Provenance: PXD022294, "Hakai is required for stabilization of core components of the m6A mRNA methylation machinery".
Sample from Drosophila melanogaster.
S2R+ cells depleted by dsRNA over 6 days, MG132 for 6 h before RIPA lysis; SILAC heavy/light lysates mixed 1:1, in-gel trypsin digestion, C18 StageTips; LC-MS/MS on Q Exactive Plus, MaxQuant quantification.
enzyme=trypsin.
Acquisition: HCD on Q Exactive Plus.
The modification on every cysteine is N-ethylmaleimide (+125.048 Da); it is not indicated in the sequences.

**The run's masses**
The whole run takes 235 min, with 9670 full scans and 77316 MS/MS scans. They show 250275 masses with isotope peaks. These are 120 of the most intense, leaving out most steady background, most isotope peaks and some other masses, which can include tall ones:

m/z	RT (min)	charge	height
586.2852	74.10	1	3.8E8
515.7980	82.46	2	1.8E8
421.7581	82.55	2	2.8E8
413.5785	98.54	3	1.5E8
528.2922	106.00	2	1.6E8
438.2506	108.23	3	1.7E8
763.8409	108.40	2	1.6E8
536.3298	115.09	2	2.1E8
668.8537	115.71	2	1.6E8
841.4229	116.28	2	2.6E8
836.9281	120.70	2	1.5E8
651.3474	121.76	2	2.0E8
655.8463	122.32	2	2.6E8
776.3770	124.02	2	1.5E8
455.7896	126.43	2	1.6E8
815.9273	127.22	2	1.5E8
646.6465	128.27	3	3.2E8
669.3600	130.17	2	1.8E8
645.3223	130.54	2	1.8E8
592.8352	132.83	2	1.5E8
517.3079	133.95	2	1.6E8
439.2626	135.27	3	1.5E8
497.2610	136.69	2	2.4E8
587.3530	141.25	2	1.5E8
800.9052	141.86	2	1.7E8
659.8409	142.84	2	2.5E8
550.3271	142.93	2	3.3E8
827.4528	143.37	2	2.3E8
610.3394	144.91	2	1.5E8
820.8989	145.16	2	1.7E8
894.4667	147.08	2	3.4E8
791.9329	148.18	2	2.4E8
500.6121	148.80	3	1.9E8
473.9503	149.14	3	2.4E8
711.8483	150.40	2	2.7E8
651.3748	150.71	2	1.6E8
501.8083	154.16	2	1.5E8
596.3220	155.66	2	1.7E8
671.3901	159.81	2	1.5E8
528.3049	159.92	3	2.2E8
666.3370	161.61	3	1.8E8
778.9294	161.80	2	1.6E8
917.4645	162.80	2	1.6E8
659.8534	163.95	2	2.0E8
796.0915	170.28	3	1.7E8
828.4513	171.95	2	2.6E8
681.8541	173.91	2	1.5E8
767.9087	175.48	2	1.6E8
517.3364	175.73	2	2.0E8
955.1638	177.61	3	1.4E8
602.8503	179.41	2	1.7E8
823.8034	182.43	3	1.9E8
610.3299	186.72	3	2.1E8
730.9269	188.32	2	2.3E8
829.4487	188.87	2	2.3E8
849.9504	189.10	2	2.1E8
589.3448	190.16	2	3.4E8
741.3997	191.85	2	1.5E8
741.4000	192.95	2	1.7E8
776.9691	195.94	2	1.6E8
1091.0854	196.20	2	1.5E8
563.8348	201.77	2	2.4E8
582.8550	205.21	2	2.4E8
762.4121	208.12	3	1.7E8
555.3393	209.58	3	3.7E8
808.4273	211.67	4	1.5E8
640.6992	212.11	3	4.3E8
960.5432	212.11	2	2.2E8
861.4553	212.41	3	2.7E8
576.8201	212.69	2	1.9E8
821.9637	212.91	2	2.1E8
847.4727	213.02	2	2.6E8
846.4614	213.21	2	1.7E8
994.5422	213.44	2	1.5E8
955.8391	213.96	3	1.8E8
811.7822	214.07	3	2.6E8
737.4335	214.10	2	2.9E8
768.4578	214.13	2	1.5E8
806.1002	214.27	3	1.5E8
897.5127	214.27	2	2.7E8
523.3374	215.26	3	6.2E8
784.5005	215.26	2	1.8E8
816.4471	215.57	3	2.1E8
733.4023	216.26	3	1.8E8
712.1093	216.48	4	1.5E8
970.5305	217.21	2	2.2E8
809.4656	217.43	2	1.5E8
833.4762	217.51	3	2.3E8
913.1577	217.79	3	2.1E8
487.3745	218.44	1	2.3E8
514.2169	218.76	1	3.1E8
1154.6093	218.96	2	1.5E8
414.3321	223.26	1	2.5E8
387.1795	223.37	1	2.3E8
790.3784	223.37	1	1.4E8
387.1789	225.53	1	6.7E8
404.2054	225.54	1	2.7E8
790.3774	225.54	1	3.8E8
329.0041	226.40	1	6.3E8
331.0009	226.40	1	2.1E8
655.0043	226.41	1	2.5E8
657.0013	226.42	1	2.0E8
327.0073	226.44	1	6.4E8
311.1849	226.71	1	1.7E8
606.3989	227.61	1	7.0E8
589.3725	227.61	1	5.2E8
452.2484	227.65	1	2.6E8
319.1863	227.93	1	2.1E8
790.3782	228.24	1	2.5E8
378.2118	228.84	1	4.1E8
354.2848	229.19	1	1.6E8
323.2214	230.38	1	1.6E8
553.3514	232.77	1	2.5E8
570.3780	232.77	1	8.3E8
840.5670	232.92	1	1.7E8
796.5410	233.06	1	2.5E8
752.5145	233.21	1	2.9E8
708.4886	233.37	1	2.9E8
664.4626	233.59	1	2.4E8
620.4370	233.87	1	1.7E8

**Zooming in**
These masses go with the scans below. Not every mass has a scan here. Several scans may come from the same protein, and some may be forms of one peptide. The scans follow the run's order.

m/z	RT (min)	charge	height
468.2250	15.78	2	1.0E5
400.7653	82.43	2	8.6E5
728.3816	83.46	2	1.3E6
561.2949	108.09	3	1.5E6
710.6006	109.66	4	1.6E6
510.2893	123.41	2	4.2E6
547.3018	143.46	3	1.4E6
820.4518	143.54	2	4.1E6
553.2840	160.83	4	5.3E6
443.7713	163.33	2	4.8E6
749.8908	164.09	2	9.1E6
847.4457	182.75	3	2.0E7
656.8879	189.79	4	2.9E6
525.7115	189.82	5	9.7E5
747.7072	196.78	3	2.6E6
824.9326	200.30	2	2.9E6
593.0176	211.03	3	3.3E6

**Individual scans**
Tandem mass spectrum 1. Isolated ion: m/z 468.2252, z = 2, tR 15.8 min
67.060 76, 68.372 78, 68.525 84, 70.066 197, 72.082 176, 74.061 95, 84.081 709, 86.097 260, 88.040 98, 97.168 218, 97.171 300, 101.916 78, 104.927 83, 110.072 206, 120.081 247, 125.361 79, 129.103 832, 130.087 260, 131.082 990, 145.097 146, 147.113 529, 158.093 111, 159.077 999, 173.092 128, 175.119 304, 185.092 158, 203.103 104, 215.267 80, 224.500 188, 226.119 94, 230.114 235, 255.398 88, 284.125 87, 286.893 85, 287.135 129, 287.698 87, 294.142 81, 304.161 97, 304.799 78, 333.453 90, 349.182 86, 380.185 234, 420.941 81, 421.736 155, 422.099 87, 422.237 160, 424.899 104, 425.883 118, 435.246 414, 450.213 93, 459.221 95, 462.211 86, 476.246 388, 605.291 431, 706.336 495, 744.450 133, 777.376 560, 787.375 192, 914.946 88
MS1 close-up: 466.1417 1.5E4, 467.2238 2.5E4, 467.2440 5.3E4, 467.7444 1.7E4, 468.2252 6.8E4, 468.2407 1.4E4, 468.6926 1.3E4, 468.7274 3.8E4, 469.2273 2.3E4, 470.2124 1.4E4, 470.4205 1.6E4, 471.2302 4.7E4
Potential peptides:
* SAATEATER (firm)
Protein: LD34147p (Dmel\CG5080, Q7K3E2)
Marked peaks:
| m/z | ion |
|---|---|
| 74.061 | Imm-T |
| 131.082 | a2+ |
| 158.093 | y1-NH3+ |
| 159.077 | b2+ |
| 175.119 | y1+ |
| 230.114 | b3+ |
| 287.135 | y2-NH3+ |
| 294.142 | y5-H2O++ |
| 304.161 | y2+ |
| 380.185 | y7-H2O++ |
| 459.221 | p-H2O++ |
| 476.246 | y4+ |
| 605.291 | y5+ |
| 706.336 | y6+ |
| 777.376 | y7+ |

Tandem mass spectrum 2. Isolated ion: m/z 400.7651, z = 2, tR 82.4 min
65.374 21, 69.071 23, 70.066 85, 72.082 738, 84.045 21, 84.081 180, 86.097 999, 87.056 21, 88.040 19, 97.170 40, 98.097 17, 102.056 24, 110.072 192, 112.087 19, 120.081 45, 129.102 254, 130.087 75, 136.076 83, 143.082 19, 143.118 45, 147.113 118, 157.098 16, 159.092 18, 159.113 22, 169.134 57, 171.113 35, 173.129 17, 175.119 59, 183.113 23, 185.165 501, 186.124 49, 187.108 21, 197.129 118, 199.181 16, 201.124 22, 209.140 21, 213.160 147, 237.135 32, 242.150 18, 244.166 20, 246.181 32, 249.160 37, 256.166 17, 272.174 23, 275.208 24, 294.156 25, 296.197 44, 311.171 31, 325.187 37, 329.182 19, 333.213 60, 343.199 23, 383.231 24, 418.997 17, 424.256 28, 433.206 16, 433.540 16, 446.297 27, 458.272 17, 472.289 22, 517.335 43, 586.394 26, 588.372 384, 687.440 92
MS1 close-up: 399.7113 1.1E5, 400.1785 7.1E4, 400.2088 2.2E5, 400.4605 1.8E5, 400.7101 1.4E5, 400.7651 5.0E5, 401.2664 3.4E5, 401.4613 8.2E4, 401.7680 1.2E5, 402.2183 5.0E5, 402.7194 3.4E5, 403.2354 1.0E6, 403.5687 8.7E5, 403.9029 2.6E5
Potential peptides:
* IVAAISVK (firm)
Protein: LD18367p (Dmel\CG18542, Q9I7K4)
Marked peaks:
| m/z | ion |
|---|---|
| 72.082 | Imm-V |
| 84.081 | Imm-K-NH3 |
| 86.097 | Imm-L/I |
| 129.102 | y1-H2O+ |
| 130.087 | y1-NH3+ |
| 143.082 | internal AA |
| 143.118 | internal VA-CO |
| 147.113 | y1+ |
| 159.113 | internal SV-CO |
| 171.113 | internal VA |
| 173.129 | internal IS-CO |
| 183.113 | internal IS-H2O |
| 185.165 | a2+ |
| 187.108 | internal SV |
| 201.124 | internal IS |
| 213.160 | b2+ |
| 242.150 | internal VAA |
| 246.181 | y2+ |
| 256.166 | internal AAI |
| 333.213 | y3+ |
| 343.199 | internal AAIS |
| 446.297 | y4+ |
| 517.335 | y5+ |
| 588.372 | y6+ |
| 687.440 | y7+ |

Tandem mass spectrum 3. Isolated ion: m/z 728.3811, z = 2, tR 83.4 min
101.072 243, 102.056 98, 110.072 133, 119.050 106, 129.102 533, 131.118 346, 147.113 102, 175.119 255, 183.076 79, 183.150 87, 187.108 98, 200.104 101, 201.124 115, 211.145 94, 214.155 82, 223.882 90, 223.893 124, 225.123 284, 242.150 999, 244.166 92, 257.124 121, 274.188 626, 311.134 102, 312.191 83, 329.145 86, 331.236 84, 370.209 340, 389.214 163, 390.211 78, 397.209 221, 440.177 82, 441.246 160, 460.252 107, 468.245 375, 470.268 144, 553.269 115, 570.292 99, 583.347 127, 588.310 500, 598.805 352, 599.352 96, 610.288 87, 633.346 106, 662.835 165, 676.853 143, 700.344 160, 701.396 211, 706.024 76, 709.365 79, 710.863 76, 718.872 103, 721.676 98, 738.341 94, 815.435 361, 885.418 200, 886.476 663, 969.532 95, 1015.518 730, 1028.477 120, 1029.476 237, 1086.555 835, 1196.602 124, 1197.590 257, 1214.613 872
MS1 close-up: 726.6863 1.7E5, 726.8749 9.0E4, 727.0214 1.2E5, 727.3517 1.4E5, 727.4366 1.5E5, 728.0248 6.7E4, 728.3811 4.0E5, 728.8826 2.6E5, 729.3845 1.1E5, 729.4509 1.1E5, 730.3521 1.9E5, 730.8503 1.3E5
Potential peptides:
* LQQAEANIQADVR (firm)
Protein: LD34147p (Dmel\CG5080, Q7K3E2)
Marked peaks:
| m/z | ion |
|---|---|
| 101.072 | Imm-Q |
| 102.056 | Imm-E |
| 175.119 | y1+ |
| 200.104 | internal QA |
| 214.155 | a2+ |
| 225.123 | b2-NH3+ |
| 242.150 | b2+ |
| 257.124 | internal QQ |
| 274.188 | y2+ |
| 311.134 | internal QAE-H2O |
| 329.145 | internal QAE |
| 370.209 | b3+ |
| 389.214 | y3+ |
| 441.246 | b4+ |
| 460.252 | y4+ |
| 570.292 | b5+ |
| 588.310 | y5+ |
| 598.805 | y11-H2O++ |
| 662.835 | y12-H2O++ |
| 701.396 | y6+ |
| 738.341 | b7-NH3+ |
| 815.435 | y7+ |
| 886.476 | y8+ |
| 1015.518 | y9+ |
| 1086.555 | y10+ |
| 1196.602 | y11-H2O+ |
| 1197.590 | y11-NH3+ |
| 1214.613 | y11+ |

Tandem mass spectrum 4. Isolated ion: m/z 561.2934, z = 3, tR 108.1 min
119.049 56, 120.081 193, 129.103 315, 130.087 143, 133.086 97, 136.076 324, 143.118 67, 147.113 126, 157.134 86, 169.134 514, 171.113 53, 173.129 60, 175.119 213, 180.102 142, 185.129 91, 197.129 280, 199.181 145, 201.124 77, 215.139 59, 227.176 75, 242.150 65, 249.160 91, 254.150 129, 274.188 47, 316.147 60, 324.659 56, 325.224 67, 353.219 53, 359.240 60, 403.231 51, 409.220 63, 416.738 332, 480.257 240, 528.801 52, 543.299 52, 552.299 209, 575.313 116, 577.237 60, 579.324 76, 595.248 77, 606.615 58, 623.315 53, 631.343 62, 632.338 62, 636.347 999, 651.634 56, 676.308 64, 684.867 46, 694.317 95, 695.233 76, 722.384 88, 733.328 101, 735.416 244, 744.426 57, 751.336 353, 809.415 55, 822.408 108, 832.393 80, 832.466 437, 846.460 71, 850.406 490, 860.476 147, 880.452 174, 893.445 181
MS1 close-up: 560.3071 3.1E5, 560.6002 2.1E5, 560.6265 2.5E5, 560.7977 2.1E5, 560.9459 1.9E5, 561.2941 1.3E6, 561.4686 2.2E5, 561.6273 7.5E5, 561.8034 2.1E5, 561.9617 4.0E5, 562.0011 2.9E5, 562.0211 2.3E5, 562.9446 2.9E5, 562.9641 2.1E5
Potential peptides:
* EVDHNVGVPVGVAAYR (firm)
Protein: HEAT repeat-containing protein 6 (EG:34F3.4, O77435)
Marked peaks:
| m/z | ion |
|---|---|
| 136.076 | Imm-Y |
| 143.118 | internal VA-CO |
| 169.134 | internal VP-CO |
| 171.113 | internal VA |
| 175.119 | y1+ |
| 197.129 | internal VP |
| 201.124 | a2+ |
| 242.150 | internal VAA |
| 254.150 | internal GVP |
| 316.147 | a3+ |
| 353.219 | internal VGVP |
| 409.220 | y3+ |
| 416.738 | y8++ |
| 480.257 | y4+ |
| 577.237 | b5-H2O+ |
| 579.324 | y5+ |
| 595.248 | b5+ |
| 636.347 | y6+ |
| 676.308 | b6-H2O+ |
| 694.317 | b6+ |
| 733.328 | b7-H2O+ |
| 735.416 | y7+ |
| 751.336 | b7+ |
| 822.408 | a8+ |
| 832.393 | b8-H2O+ |
| 832.466 | y8+ |
| 850.406 | b8+ |

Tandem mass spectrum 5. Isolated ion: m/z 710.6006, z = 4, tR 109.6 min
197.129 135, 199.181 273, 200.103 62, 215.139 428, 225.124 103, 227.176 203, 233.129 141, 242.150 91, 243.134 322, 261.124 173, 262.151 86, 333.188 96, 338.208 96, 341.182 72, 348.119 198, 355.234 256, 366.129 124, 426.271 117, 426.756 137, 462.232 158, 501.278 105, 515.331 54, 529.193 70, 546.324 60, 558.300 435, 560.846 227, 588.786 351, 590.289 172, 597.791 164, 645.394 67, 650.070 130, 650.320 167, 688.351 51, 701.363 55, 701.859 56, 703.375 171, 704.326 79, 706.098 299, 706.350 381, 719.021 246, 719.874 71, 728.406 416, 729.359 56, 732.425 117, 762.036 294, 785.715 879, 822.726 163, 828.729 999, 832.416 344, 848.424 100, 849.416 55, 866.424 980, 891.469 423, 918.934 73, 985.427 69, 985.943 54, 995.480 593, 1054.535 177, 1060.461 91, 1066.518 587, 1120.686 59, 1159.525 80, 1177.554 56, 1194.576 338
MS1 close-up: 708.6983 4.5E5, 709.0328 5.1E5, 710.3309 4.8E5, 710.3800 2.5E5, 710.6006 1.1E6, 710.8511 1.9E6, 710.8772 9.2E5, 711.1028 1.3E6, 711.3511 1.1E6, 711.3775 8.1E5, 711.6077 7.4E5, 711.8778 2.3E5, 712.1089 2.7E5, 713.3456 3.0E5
Potential peptides:
* ELLEAESRTDQEEADRDSHLQLVR (good)
Protein: HEAT repeat-containing protein 6 (EG:34F3.4, O77435)
Marked peaks:
| m/z | ion |
|---|---|
| 199.181 | internal LL-CO |
| 215.139 | a2+ |
| 225.124 | b2-H2O+ |
| 227.176 | internal LL |
| 242.150 | internal LQ |
| 243.134 | b2+ |
| 338.208 | b3-H2O+ |
| 355.234 | internal LQL |
| 426.756 | y7++ |
| 515.331 | y4+ |
| 650.070 | y22++++ |
| 650.320 | y22++++ M+1 |
| 706.098 | p-H2O++++ |
| 706.350 | p-NH3++++ |
| 719.021 | y18+++ |
| 719.874 | y12++ |
| 762.036 | y19+++ |
| 785.715 | y20+++ |
| 828.729 | y21+++ |
| 848.424 | y14++ |
| 866.424 | y22+++ |

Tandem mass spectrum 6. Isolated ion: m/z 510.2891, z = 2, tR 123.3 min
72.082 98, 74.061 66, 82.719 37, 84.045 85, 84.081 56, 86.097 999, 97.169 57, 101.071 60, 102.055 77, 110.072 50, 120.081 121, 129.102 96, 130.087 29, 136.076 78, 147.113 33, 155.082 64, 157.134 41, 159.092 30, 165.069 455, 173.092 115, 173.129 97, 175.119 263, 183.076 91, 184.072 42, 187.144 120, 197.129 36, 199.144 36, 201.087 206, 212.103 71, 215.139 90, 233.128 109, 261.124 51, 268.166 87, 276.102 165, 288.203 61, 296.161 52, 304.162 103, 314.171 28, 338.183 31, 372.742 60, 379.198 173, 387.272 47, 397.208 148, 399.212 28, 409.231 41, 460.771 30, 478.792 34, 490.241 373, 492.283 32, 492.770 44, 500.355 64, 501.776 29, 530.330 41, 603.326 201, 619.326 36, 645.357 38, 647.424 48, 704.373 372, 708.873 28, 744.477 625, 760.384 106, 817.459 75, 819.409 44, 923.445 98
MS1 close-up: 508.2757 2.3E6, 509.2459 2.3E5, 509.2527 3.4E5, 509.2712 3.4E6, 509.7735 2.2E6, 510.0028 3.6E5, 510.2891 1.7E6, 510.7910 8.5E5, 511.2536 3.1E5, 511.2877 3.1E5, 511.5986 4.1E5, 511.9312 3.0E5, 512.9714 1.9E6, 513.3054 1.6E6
Potential peptides:
* M[Oxidation]QPFIVIR (good)
Protein: LD18367p (Dmel\CG18542, Q9I7K4)
Marked peaks:
| m/z | ion |
|---|---|
| 72.082 | Imm-V |
| 84.045 | Imm-Q-NH3 |
| 86.097 | Imm-L/I |
| 101.071 | Imm-Q |
| 120.081 | Imm-F |
| 175.119 | y1+ |
| 212.103 | b2-CH4SO+ |
| 276.102 | b2+ |
| 288.203 | y2+ |
| 372.742 | y6++ |
| 387.272 | y3+ |
| 500.355 | y4+ |
| 501.776 | p-NH3++ |
| 647.424 | y5+ |
| 744.477 | y6+ |

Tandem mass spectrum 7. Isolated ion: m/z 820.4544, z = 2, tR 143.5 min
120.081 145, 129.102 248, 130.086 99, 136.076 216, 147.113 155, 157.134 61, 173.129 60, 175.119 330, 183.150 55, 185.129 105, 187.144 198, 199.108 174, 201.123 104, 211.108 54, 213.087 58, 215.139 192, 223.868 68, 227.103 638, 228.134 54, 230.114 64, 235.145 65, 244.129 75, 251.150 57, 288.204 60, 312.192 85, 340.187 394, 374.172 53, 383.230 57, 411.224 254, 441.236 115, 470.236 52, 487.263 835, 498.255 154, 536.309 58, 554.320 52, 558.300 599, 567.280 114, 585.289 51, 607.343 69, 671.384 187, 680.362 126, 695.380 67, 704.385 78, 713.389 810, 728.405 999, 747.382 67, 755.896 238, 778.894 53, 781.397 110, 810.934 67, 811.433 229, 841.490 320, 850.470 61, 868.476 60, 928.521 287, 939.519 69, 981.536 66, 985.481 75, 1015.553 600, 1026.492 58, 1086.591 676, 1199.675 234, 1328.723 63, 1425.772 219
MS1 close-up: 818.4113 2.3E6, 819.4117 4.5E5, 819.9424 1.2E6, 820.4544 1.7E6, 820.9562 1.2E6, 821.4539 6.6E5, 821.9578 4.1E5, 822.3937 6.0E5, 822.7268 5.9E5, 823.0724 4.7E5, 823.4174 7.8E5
Potential peptides:
* LTPEIASSIGLAPSQR (firm)
Protein: HEAT repeat-containing protein 6 (EG:34F3.4, O77435)
Marked peaks:
| m/z | ion |
|---|---|
| 157.134 | internal IA-CO |
| 173.129 | internal SI-CO |
| 175.119 | y1+ |
| 185.129 | internal IA |
| 187.144 | a2+ |
| 199.108 | internal TP |
| 201.123 | internal SI |
| 215.139 | b2+ |
| 227.103 | internal PE |
| 312.192 | b3+ |
| 340.187 | internal PEI |
| 411.224 | internal PEIA |
| 441.236 | b4+ |
| 470.236 | y4-NH3+ |
| 487.263 | y4+ |
| 498.255 | internal PEIAS |
| 536.309 | b5-H2O+ |
| 554.320 | b5+ |
| 558.300 | y5+ |
| 585.289 | internal PEIASS |
| 607.343 | b6-H2O+ |
| 671.384 | y6+ |
| 704.385 | y14-H2O++ |
| 713.389 | y14++ |
| 728.405 | y7+ |
| 841.490 | y8+ |
| 928.521 | y9+ |
| 1015.553 | y10+ |
| 1086.591 | y11+ |
| 1199.675 | y12+ |
| 1328.723 | y13+ |
| 1425.772 | y14+ |

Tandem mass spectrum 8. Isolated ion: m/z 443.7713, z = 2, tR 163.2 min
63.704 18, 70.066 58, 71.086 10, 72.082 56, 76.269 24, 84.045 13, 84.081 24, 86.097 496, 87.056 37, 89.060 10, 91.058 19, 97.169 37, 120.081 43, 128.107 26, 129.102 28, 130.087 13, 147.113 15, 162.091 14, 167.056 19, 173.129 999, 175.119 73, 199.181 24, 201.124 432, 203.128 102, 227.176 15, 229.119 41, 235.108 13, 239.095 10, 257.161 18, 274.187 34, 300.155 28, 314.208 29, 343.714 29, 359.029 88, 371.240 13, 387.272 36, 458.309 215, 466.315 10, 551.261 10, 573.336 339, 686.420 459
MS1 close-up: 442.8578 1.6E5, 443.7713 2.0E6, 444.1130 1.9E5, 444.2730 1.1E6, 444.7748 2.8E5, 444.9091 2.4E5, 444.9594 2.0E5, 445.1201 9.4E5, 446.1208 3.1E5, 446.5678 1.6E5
Potential peptides:
* SLLDALVR (firm)
Protein: HEAT repeat-containing protein 6 (EG:34F3.4, O77435)
Marked peaks:
| m/z | ion |
|---|---|
| 72.082 | Imm-V |
| 86.097 | Imm-L/I |
| 173.129 | a2+ |
| 175.119 | y1+ |
| 199.181 | internal LL-CO |
| 201.124 | b2+ |
| 227.176 | internal LL |
| 229.119 | internal LD |
| 257.161 | y2-NH3+ |
| 274.187 | y2+ |
| 300.155 | internal LDA |
| 314.208 | b3+ |
| 343.714 | y6++ |
| 387.272 | y3+ |
| 458.309 | y4+ |
| 573.336 | y5+ |
| 686.420 | y6+ |

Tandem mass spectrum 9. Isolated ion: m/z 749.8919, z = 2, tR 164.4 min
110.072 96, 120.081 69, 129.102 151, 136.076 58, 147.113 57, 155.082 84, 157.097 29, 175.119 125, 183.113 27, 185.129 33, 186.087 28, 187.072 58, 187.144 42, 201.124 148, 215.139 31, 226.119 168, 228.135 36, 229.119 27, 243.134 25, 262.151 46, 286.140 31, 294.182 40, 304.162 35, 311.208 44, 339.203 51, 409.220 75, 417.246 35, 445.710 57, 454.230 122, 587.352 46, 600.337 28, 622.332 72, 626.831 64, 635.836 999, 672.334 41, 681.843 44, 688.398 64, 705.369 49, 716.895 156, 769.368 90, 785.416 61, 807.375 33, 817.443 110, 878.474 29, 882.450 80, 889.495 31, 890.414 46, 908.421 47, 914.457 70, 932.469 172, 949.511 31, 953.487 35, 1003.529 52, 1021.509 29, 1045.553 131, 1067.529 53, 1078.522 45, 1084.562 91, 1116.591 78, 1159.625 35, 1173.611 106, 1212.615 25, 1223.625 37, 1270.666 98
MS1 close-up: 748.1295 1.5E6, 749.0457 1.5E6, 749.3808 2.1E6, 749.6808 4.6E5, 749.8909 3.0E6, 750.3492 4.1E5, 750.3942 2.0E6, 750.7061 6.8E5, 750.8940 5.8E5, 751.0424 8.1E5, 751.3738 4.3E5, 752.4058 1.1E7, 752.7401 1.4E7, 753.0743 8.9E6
Potential peptides:
* DLPGALDETGLIER (firm)
Protein: ADP-ribosylation factor-like protein 8 (Arl8, Q9VHV5)
Marked peaks:
| m/z | ion |
|---|---|
| 155.082 | internal PG |
| 175.119 | y1+ |
| 185.129 | internal AL |
| 201.124 | a2+ |
| 215.139 | internal IE-CO |
| 226.119 | internal PGA |
| 229.119 | b2+ |
| 243.134 | internal IE |
| 304.162 | y2+ |
| 339.203 | internal LPGA |
| 417.246 | y3+ |
| 454.230 | b5+ |
| 587.352 | y5+ |
| 626.831 | y12-H2O++ |
| 635.836 | y12++ |
| 688.398 | y6+ |
| 817.443 | y7+ |
| 914.457 | y8-H2O+ |
| 932.469 | y8+ |
| 1045.553 | y9+ |
| 1116.591 | y10+ |
| 1173.611 | y11+ |
| 1270.666 | y12+ |

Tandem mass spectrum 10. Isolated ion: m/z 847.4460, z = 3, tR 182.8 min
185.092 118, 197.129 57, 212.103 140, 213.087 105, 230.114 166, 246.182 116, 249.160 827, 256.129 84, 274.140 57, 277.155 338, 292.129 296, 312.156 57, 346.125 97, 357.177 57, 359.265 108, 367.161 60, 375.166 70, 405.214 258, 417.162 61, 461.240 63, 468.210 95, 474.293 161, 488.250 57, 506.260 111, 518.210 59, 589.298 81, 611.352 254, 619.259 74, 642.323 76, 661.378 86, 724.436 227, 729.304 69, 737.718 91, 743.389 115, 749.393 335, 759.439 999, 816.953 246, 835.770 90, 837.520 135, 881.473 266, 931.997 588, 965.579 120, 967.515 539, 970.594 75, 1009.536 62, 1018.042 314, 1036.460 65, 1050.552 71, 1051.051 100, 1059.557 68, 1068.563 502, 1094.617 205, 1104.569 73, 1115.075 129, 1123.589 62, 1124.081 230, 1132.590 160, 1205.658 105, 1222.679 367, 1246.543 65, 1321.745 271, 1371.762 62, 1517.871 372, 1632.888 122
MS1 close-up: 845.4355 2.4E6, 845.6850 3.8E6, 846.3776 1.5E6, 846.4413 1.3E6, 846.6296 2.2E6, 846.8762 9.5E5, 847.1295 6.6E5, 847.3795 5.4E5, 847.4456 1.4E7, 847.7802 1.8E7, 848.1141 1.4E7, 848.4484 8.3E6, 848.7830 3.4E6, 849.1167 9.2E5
Potential peptides: unidentified

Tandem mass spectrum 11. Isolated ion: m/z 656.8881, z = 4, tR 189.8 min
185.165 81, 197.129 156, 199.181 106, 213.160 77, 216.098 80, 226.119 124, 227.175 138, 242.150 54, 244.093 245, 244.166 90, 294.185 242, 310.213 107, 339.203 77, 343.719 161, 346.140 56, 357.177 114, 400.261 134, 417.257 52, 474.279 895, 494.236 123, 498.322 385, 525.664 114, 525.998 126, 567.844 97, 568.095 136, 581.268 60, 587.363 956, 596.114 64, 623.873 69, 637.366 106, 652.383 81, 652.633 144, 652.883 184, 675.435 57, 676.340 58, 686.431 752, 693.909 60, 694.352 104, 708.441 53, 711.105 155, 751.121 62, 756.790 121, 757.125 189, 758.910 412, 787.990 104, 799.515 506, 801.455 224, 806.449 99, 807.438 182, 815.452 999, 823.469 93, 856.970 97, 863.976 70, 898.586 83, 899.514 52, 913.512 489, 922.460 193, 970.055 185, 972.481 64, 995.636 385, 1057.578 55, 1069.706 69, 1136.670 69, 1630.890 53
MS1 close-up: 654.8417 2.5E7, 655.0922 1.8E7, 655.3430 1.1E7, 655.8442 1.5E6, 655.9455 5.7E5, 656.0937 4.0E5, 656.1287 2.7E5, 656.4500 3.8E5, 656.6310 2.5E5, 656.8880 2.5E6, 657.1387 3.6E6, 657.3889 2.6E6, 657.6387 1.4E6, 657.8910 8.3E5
Potential peptides:
* NELHSLLDKPQLAGIPVLVLGNKR (firm)
Protein: ADP-ribosylation factor-like protein 8 (Arl8, Q9VHV5)
Marked peaks:
| m/z | ion |
|---|---|
| 185.165 | internal VL-CO |
| 197.129 | internal PV |
| 199.181 | internal LL-CO |
| 213.160 | internal VL |
| 216.098 | a2+ |
| 226.119 | internal PQ |
| 227.175 | internal LL |
| 242.150 | internal QL |
| 244.093 | b2+ |
| 294.185 | y5++ |
| 310.213 | internal IPV |
| 339.203 | internal PQL |
| 343.719 | y6++ |
| 357.177 | b3+ |
| 400.261 | y7++ |
| 417.257 | y3+ |
| 474.279 | y4+ |
| 494.236 | b4+ |
| 498.322 | y9++ |
| 525.664 | y15+++ |
| 525.998 | y15+++ M+1 |
| 567.844 | y21++++ |
| 568.095 | y21++++ M+1 |
| 581.268 | b5+ |
| 587.363 | y5+ |
| 596.114 | y22++++ |
| 652.383 | p-H2O++++ |
| 652.633 | p-NH3++++ |
| 652.883 | p-NH3++++ M+1 |
| 675.435 | y13++ |
| 676.340 | b6-H2O+ |
| 686.431 | y6+ |
| 694.352 | b6+ |
| 711.105 | y20+++ |
| 756.790 | y21+++ |
| 757.125 | y21+++ M+1 |
| 758.910 | b14++ |
| 787.990 | y15++ |
| 799.515 | y7+ |
| 806.449 | b15-H2O++ |
| 807.438 | b7+ |
| 815.452 | b15++ |
| 863.976 | b16++ |
| 898.586 | y8+ |
| 913.512 | b17++ |
| 922.460 | b8+ |
| 970.055 | b18++ |
| 995.636 | y9+ |

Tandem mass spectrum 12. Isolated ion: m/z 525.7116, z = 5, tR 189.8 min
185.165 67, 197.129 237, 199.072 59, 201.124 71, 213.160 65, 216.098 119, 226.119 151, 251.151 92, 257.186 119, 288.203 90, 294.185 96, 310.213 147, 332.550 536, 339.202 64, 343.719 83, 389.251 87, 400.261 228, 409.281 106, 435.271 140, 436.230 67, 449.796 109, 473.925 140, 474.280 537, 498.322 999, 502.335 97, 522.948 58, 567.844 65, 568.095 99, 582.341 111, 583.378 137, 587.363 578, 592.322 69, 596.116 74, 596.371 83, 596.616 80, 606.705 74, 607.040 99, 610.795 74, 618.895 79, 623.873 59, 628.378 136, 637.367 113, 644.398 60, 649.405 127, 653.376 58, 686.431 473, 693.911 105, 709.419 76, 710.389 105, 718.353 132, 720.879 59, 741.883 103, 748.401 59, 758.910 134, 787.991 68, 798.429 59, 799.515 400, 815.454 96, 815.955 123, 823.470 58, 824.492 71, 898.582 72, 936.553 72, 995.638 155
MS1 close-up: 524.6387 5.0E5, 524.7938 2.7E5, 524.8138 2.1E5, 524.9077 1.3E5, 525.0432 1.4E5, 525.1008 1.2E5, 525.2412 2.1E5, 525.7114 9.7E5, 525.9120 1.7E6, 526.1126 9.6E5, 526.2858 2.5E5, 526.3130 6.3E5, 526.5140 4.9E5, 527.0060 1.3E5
The same neutral mass as scan 11, at another charge and at about the same time. The peaks in common include scan 11's y6+, y6++, y7+, y7++, y8+, y9+, y9++ and y15++.
Potential peptides:
* NELHSLLDKPQLAGIPVLVLGNKR (firm)
Protein: ADP-ribosylation factor-like protein 8 (Arl8, Q9VHV5)
Marked peaks:
| m/z | ion |
|---|---|
| 185.165 | internal VL-CO |
| 197.129 | internal PV |
| 201.124 | internal SL |
| 213.160 | internal VL |
| 216.098 | a2+ |
| 226.119 | internal PQ |
| 251.151 | internal LH |
| 294.185 | y5++ |
| 310.213 | internal IPV |
| 332.550 | y9+++ |
| 339.202 | internal PQL |
| 343.719 | y6++ |
| 389.251 | y11+++ |
| 400.261 | y7++ |
| 409.281 | internal PVLV |
| 449.796 | y8++ |
| 474.280 | y4+ |
| 498.322 | y9++ |
| 583.378 | y11++ |
| 587.363 | y5+ |
| 606.705 | y17+++ |
| 607.040 | y17+++ M+1 |
| 618.895 | y12++ |
| 644.398 | y18+++ |
| 686.431 | y6+ |
| 758.910 | b14++ |
| 787.991 | y15++ |
| 799.515 | y7+ |
| 815.454 | b15++ |
| 815.955 | b15++ M+1 |
| 898.582 | y8+ |
| 995.638 | y9+ |

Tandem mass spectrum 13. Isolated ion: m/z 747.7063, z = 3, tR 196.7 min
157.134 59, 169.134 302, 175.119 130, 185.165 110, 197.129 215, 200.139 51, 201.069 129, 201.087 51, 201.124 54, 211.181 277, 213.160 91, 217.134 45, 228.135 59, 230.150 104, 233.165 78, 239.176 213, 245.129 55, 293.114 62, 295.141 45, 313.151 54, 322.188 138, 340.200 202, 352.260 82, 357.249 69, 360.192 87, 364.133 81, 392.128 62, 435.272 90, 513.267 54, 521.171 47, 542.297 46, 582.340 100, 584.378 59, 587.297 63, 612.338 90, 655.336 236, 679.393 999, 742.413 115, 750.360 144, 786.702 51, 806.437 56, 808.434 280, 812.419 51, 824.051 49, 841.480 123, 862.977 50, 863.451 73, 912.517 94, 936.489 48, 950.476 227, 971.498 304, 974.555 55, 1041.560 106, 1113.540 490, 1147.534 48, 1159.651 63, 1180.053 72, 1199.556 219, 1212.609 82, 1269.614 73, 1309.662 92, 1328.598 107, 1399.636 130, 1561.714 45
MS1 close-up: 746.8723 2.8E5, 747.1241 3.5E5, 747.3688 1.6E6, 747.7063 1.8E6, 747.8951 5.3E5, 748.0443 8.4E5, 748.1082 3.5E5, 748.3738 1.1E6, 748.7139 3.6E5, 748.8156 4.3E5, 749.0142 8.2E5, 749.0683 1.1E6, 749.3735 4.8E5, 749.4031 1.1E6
Potential peptides:
* TKPSQSLVAECYEPFIFR with an M+1 precursor (firm)
Protein: LD18367p (Dmel\CG18542, Q9I7K4)
Marked peaks:
| m/z | ion |
|---|---|
| 175.119 | y1+ |
| 185.165 | internal LV-CO |
| 201.087 | internal AE |
| 201.124 | internal SL |
| 213.160 | internal LV |
| 217.134 | internal PF-CO |
| 230.150 | b2+ |
| 245.129 | internal PF |
| 293.114 | internal YE |
| 295.141 | internal PSQ-H2O |
| 313.151 | internal PSQ |
| 322.188 | y2+ |
| 340.200 | y5++ |
| 364.133 | internal CY-CO |
| 392.128 | internal CY |
| 435.272 | y3+ |
| 513.267 | internal PSQSL |
| 521.171 | internal ECY |
| 542.297 | b5+ |
| 582.340 | y4+ |
| 612.338 | internal PSQSLV |
| 679.393 | y5+ |
| 742.413 | b7+ |
| 808.434 | y6+ |
| 841.480 | b8+ |
| 912.517 | b9+ |
| 971.498 | y7+ |
| 1041.560 | b10+ |
| 1199.556 | y8+ |
| 1269.614 | b11+ |
| 1328.598 | y9+ |
| 1399.636 | y10+ |
| 1561.714 | b13+ |

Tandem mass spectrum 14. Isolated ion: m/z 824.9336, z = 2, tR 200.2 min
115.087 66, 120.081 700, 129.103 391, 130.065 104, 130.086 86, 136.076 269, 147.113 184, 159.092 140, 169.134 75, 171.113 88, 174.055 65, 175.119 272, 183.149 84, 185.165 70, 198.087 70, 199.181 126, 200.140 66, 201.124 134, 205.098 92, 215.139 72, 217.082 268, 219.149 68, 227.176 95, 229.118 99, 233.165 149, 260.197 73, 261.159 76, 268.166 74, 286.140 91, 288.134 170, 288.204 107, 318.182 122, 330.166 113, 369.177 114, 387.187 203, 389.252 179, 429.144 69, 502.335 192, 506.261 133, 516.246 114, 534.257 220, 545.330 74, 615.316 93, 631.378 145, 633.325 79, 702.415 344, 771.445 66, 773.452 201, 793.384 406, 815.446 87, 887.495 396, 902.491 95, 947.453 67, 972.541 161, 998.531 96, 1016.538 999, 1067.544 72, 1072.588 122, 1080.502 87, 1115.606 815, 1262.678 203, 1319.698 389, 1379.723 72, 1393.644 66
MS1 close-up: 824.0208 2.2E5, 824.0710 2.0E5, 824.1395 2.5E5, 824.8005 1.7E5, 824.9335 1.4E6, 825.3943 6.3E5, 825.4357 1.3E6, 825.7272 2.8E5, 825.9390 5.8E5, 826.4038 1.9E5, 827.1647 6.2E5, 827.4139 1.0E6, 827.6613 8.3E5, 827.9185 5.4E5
Potential peptides:
* TDLGFVENAAELTLR (firm)
Protein: HEAT repeat-containing protein 6 (EG:34F3.4, O77435)
Marked peaks:
| m/z | ion |
|---|---|
| 120.081 | Imm-F |
| 171.113 | internal LG |
| 175.119 | y1+ |
| 201.124 | internal DL-CO |
| 205.098 | internal GF |
| 215.139 | internal LT |
| 217.082 | b2+ |
| 229.118 | internal DL |
| 286.140 | internal DLG |
| 288.204 | y2+ |
| 318.182 | internal LGF |
| 330.166 | b3+ |
| 369.177 | b4-H2O+ |
| 387.187 | b4+ |
| 389.252 | y3+ |
| 502.335 | y4+ |
| 506.261 | a5+ |
| 516.246 | b5-H2O+ |
| 534.257 | b5+ |
| 615.316 | b6-H2O+ |
| 631.378 | y5+ |
| 633.325 | b6+ |
| 702.415 | y6+ |
| 773.452 | y7+ |
| 887.495 | y8+ |
| 947.453 | b9+ |
| 998.531 | y9-H2O+ |
| 1016.538 | y9+ |
| 1115.606 | y10+ |
| 1262.678 | y11+ |
| 1319.698 | y12+ |

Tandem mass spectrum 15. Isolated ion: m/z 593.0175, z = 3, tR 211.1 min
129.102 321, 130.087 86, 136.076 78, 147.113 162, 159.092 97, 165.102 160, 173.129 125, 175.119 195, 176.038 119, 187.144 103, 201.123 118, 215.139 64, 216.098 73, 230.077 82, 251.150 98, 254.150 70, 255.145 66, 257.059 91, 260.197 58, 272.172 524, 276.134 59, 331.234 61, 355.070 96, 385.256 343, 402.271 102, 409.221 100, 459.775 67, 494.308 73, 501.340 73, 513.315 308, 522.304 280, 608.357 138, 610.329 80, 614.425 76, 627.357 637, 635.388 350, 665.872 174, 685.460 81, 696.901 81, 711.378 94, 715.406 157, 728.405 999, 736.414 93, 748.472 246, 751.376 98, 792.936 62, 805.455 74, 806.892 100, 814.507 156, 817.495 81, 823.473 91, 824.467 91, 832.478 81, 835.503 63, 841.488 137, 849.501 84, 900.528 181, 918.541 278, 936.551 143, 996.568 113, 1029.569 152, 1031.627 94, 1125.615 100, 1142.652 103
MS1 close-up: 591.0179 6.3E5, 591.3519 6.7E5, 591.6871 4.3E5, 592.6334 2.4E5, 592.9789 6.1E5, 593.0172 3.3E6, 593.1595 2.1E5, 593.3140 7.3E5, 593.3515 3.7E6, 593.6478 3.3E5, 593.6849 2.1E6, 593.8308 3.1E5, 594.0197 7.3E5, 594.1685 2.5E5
Potential peptides:
* ISALHLLSTLTNQLPR (firm)
Protein: HEAT repeat-containing protein 6 (EG:34F3.4, O77435)
Marked peaks:
| m/z | ion |
|---|---|
| 173.129 | a2+ |
| 175.119 | y1+ |
| 187.144 | internal TL-CO |
| 201.123 | b2+ |
| 215.139 | internal TL |
| 216.098 | internal TN |
| 251.150 | internal LH |
| 254.150 | b3-H2O+ |
| 255.145 | y2-NH3+ |
| 272.172 | y2+ |
| 385.256 | y3+ |
| 409.221 | internal SALH |
| 459.775 | b9-H2O++ |
| 494.308 | a5+ |
| 513.315 | y4+ |
| 522.304 | b5+ |
| 610.329 | y5-NH3+ |
| 627.357 | y5+ |
| 635.388 | b6+ |
| 696.901 | b13++ |
| 711.378 | y6-NH3+ |
| 728.405 | y6+ |
| 748.472 | b7+ |
| 817.495 | b8-H2O+ |
| 823.473 | y7-H2O+ |
| 824.467 | y7-NH3+ |
| 832.478 | y15++ |
| 835.503 | b8+ |
| 841.488 | y7+ |
| 918.541 | b9-H2O+ |
| 936.551 | b9+ |
| 1029.569 | y9+ |
| 1031.627 | b10-H2O+ |
| 1142.652 | y10+ |

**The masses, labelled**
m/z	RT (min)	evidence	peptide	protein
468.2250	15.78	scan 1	SAATEATER	LD34147p (Q7K3E2)
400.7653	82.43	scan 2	IVAAISVK	LD18367p (Q9I7K4)
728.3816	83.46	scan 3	LQQAEANIQADVR	LD34147p (Q7K3E2)
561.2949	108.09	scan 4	EVDHNVGVPVGVAAYR	EG:34F3.4
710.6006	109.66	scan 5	ELLEAESRTDQEEADRDSHLQLVR	EG:34F3.4
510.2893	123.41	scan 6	M[Oxidation]QPFIVIR	LD18367p (Q9I7K4)
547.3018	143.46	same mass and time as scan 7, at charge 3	LTPEIASSIGLAPSQR	EG:34F3.4
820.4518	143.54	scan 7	LTPEIASSIGLAPSQR	EG:34F3.4
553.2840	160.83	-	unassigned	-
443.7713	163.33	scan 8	SLLDALVR	EG:34F3.4
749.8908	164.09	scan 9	DLPGALDETGLIER	Arl8
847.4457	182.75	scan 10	unassigned	-
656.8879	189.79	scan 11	NELHSLLDKPQLAGIPVLVLGNKR	Arl8
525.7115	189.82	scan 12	NELHSLLDKPQLAGIPVLVLGNKR	Arl8
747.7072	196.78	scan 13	TKPSQSLVAECYEPFIFR with an M+1 precursor	LD18367p (Q9I7K4)
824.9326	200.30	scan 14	TDLGFVENAAELTLR	EG:34F3.4
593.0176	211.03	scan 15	ISALHLLSTLTNQLPR	EG:34F3.4

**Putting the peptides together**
- Scans 1 and 3: 2 peptides of LD34147p (Dmel\CG5080, Q7K3E2). These scans cover residues 296-317 of its 554 residues.
- Scans 2, 6 and 13: 3 peptides of LD18367p (Dmel\CG18542, Q9I7K4). These scans cover residues 1-8, 94-111 and 140-147 of its 249 residues.
- Scans 4, 5, 7, 8, 14 and 15: 6 peptides of HEAT repeat-containing protein 6 (EG:34F3.4, O77435). These scans cover residues 6-45, 338-353, 507-522, 748-762 and 934-941 of its 1045 residues.
- Scans 9, 11 and 12: 2 peptides of ADP-ribosylation factor-like protein 8 (Arl8, Q9VHV5). These scans cover residues 109-146 of its 186 residues.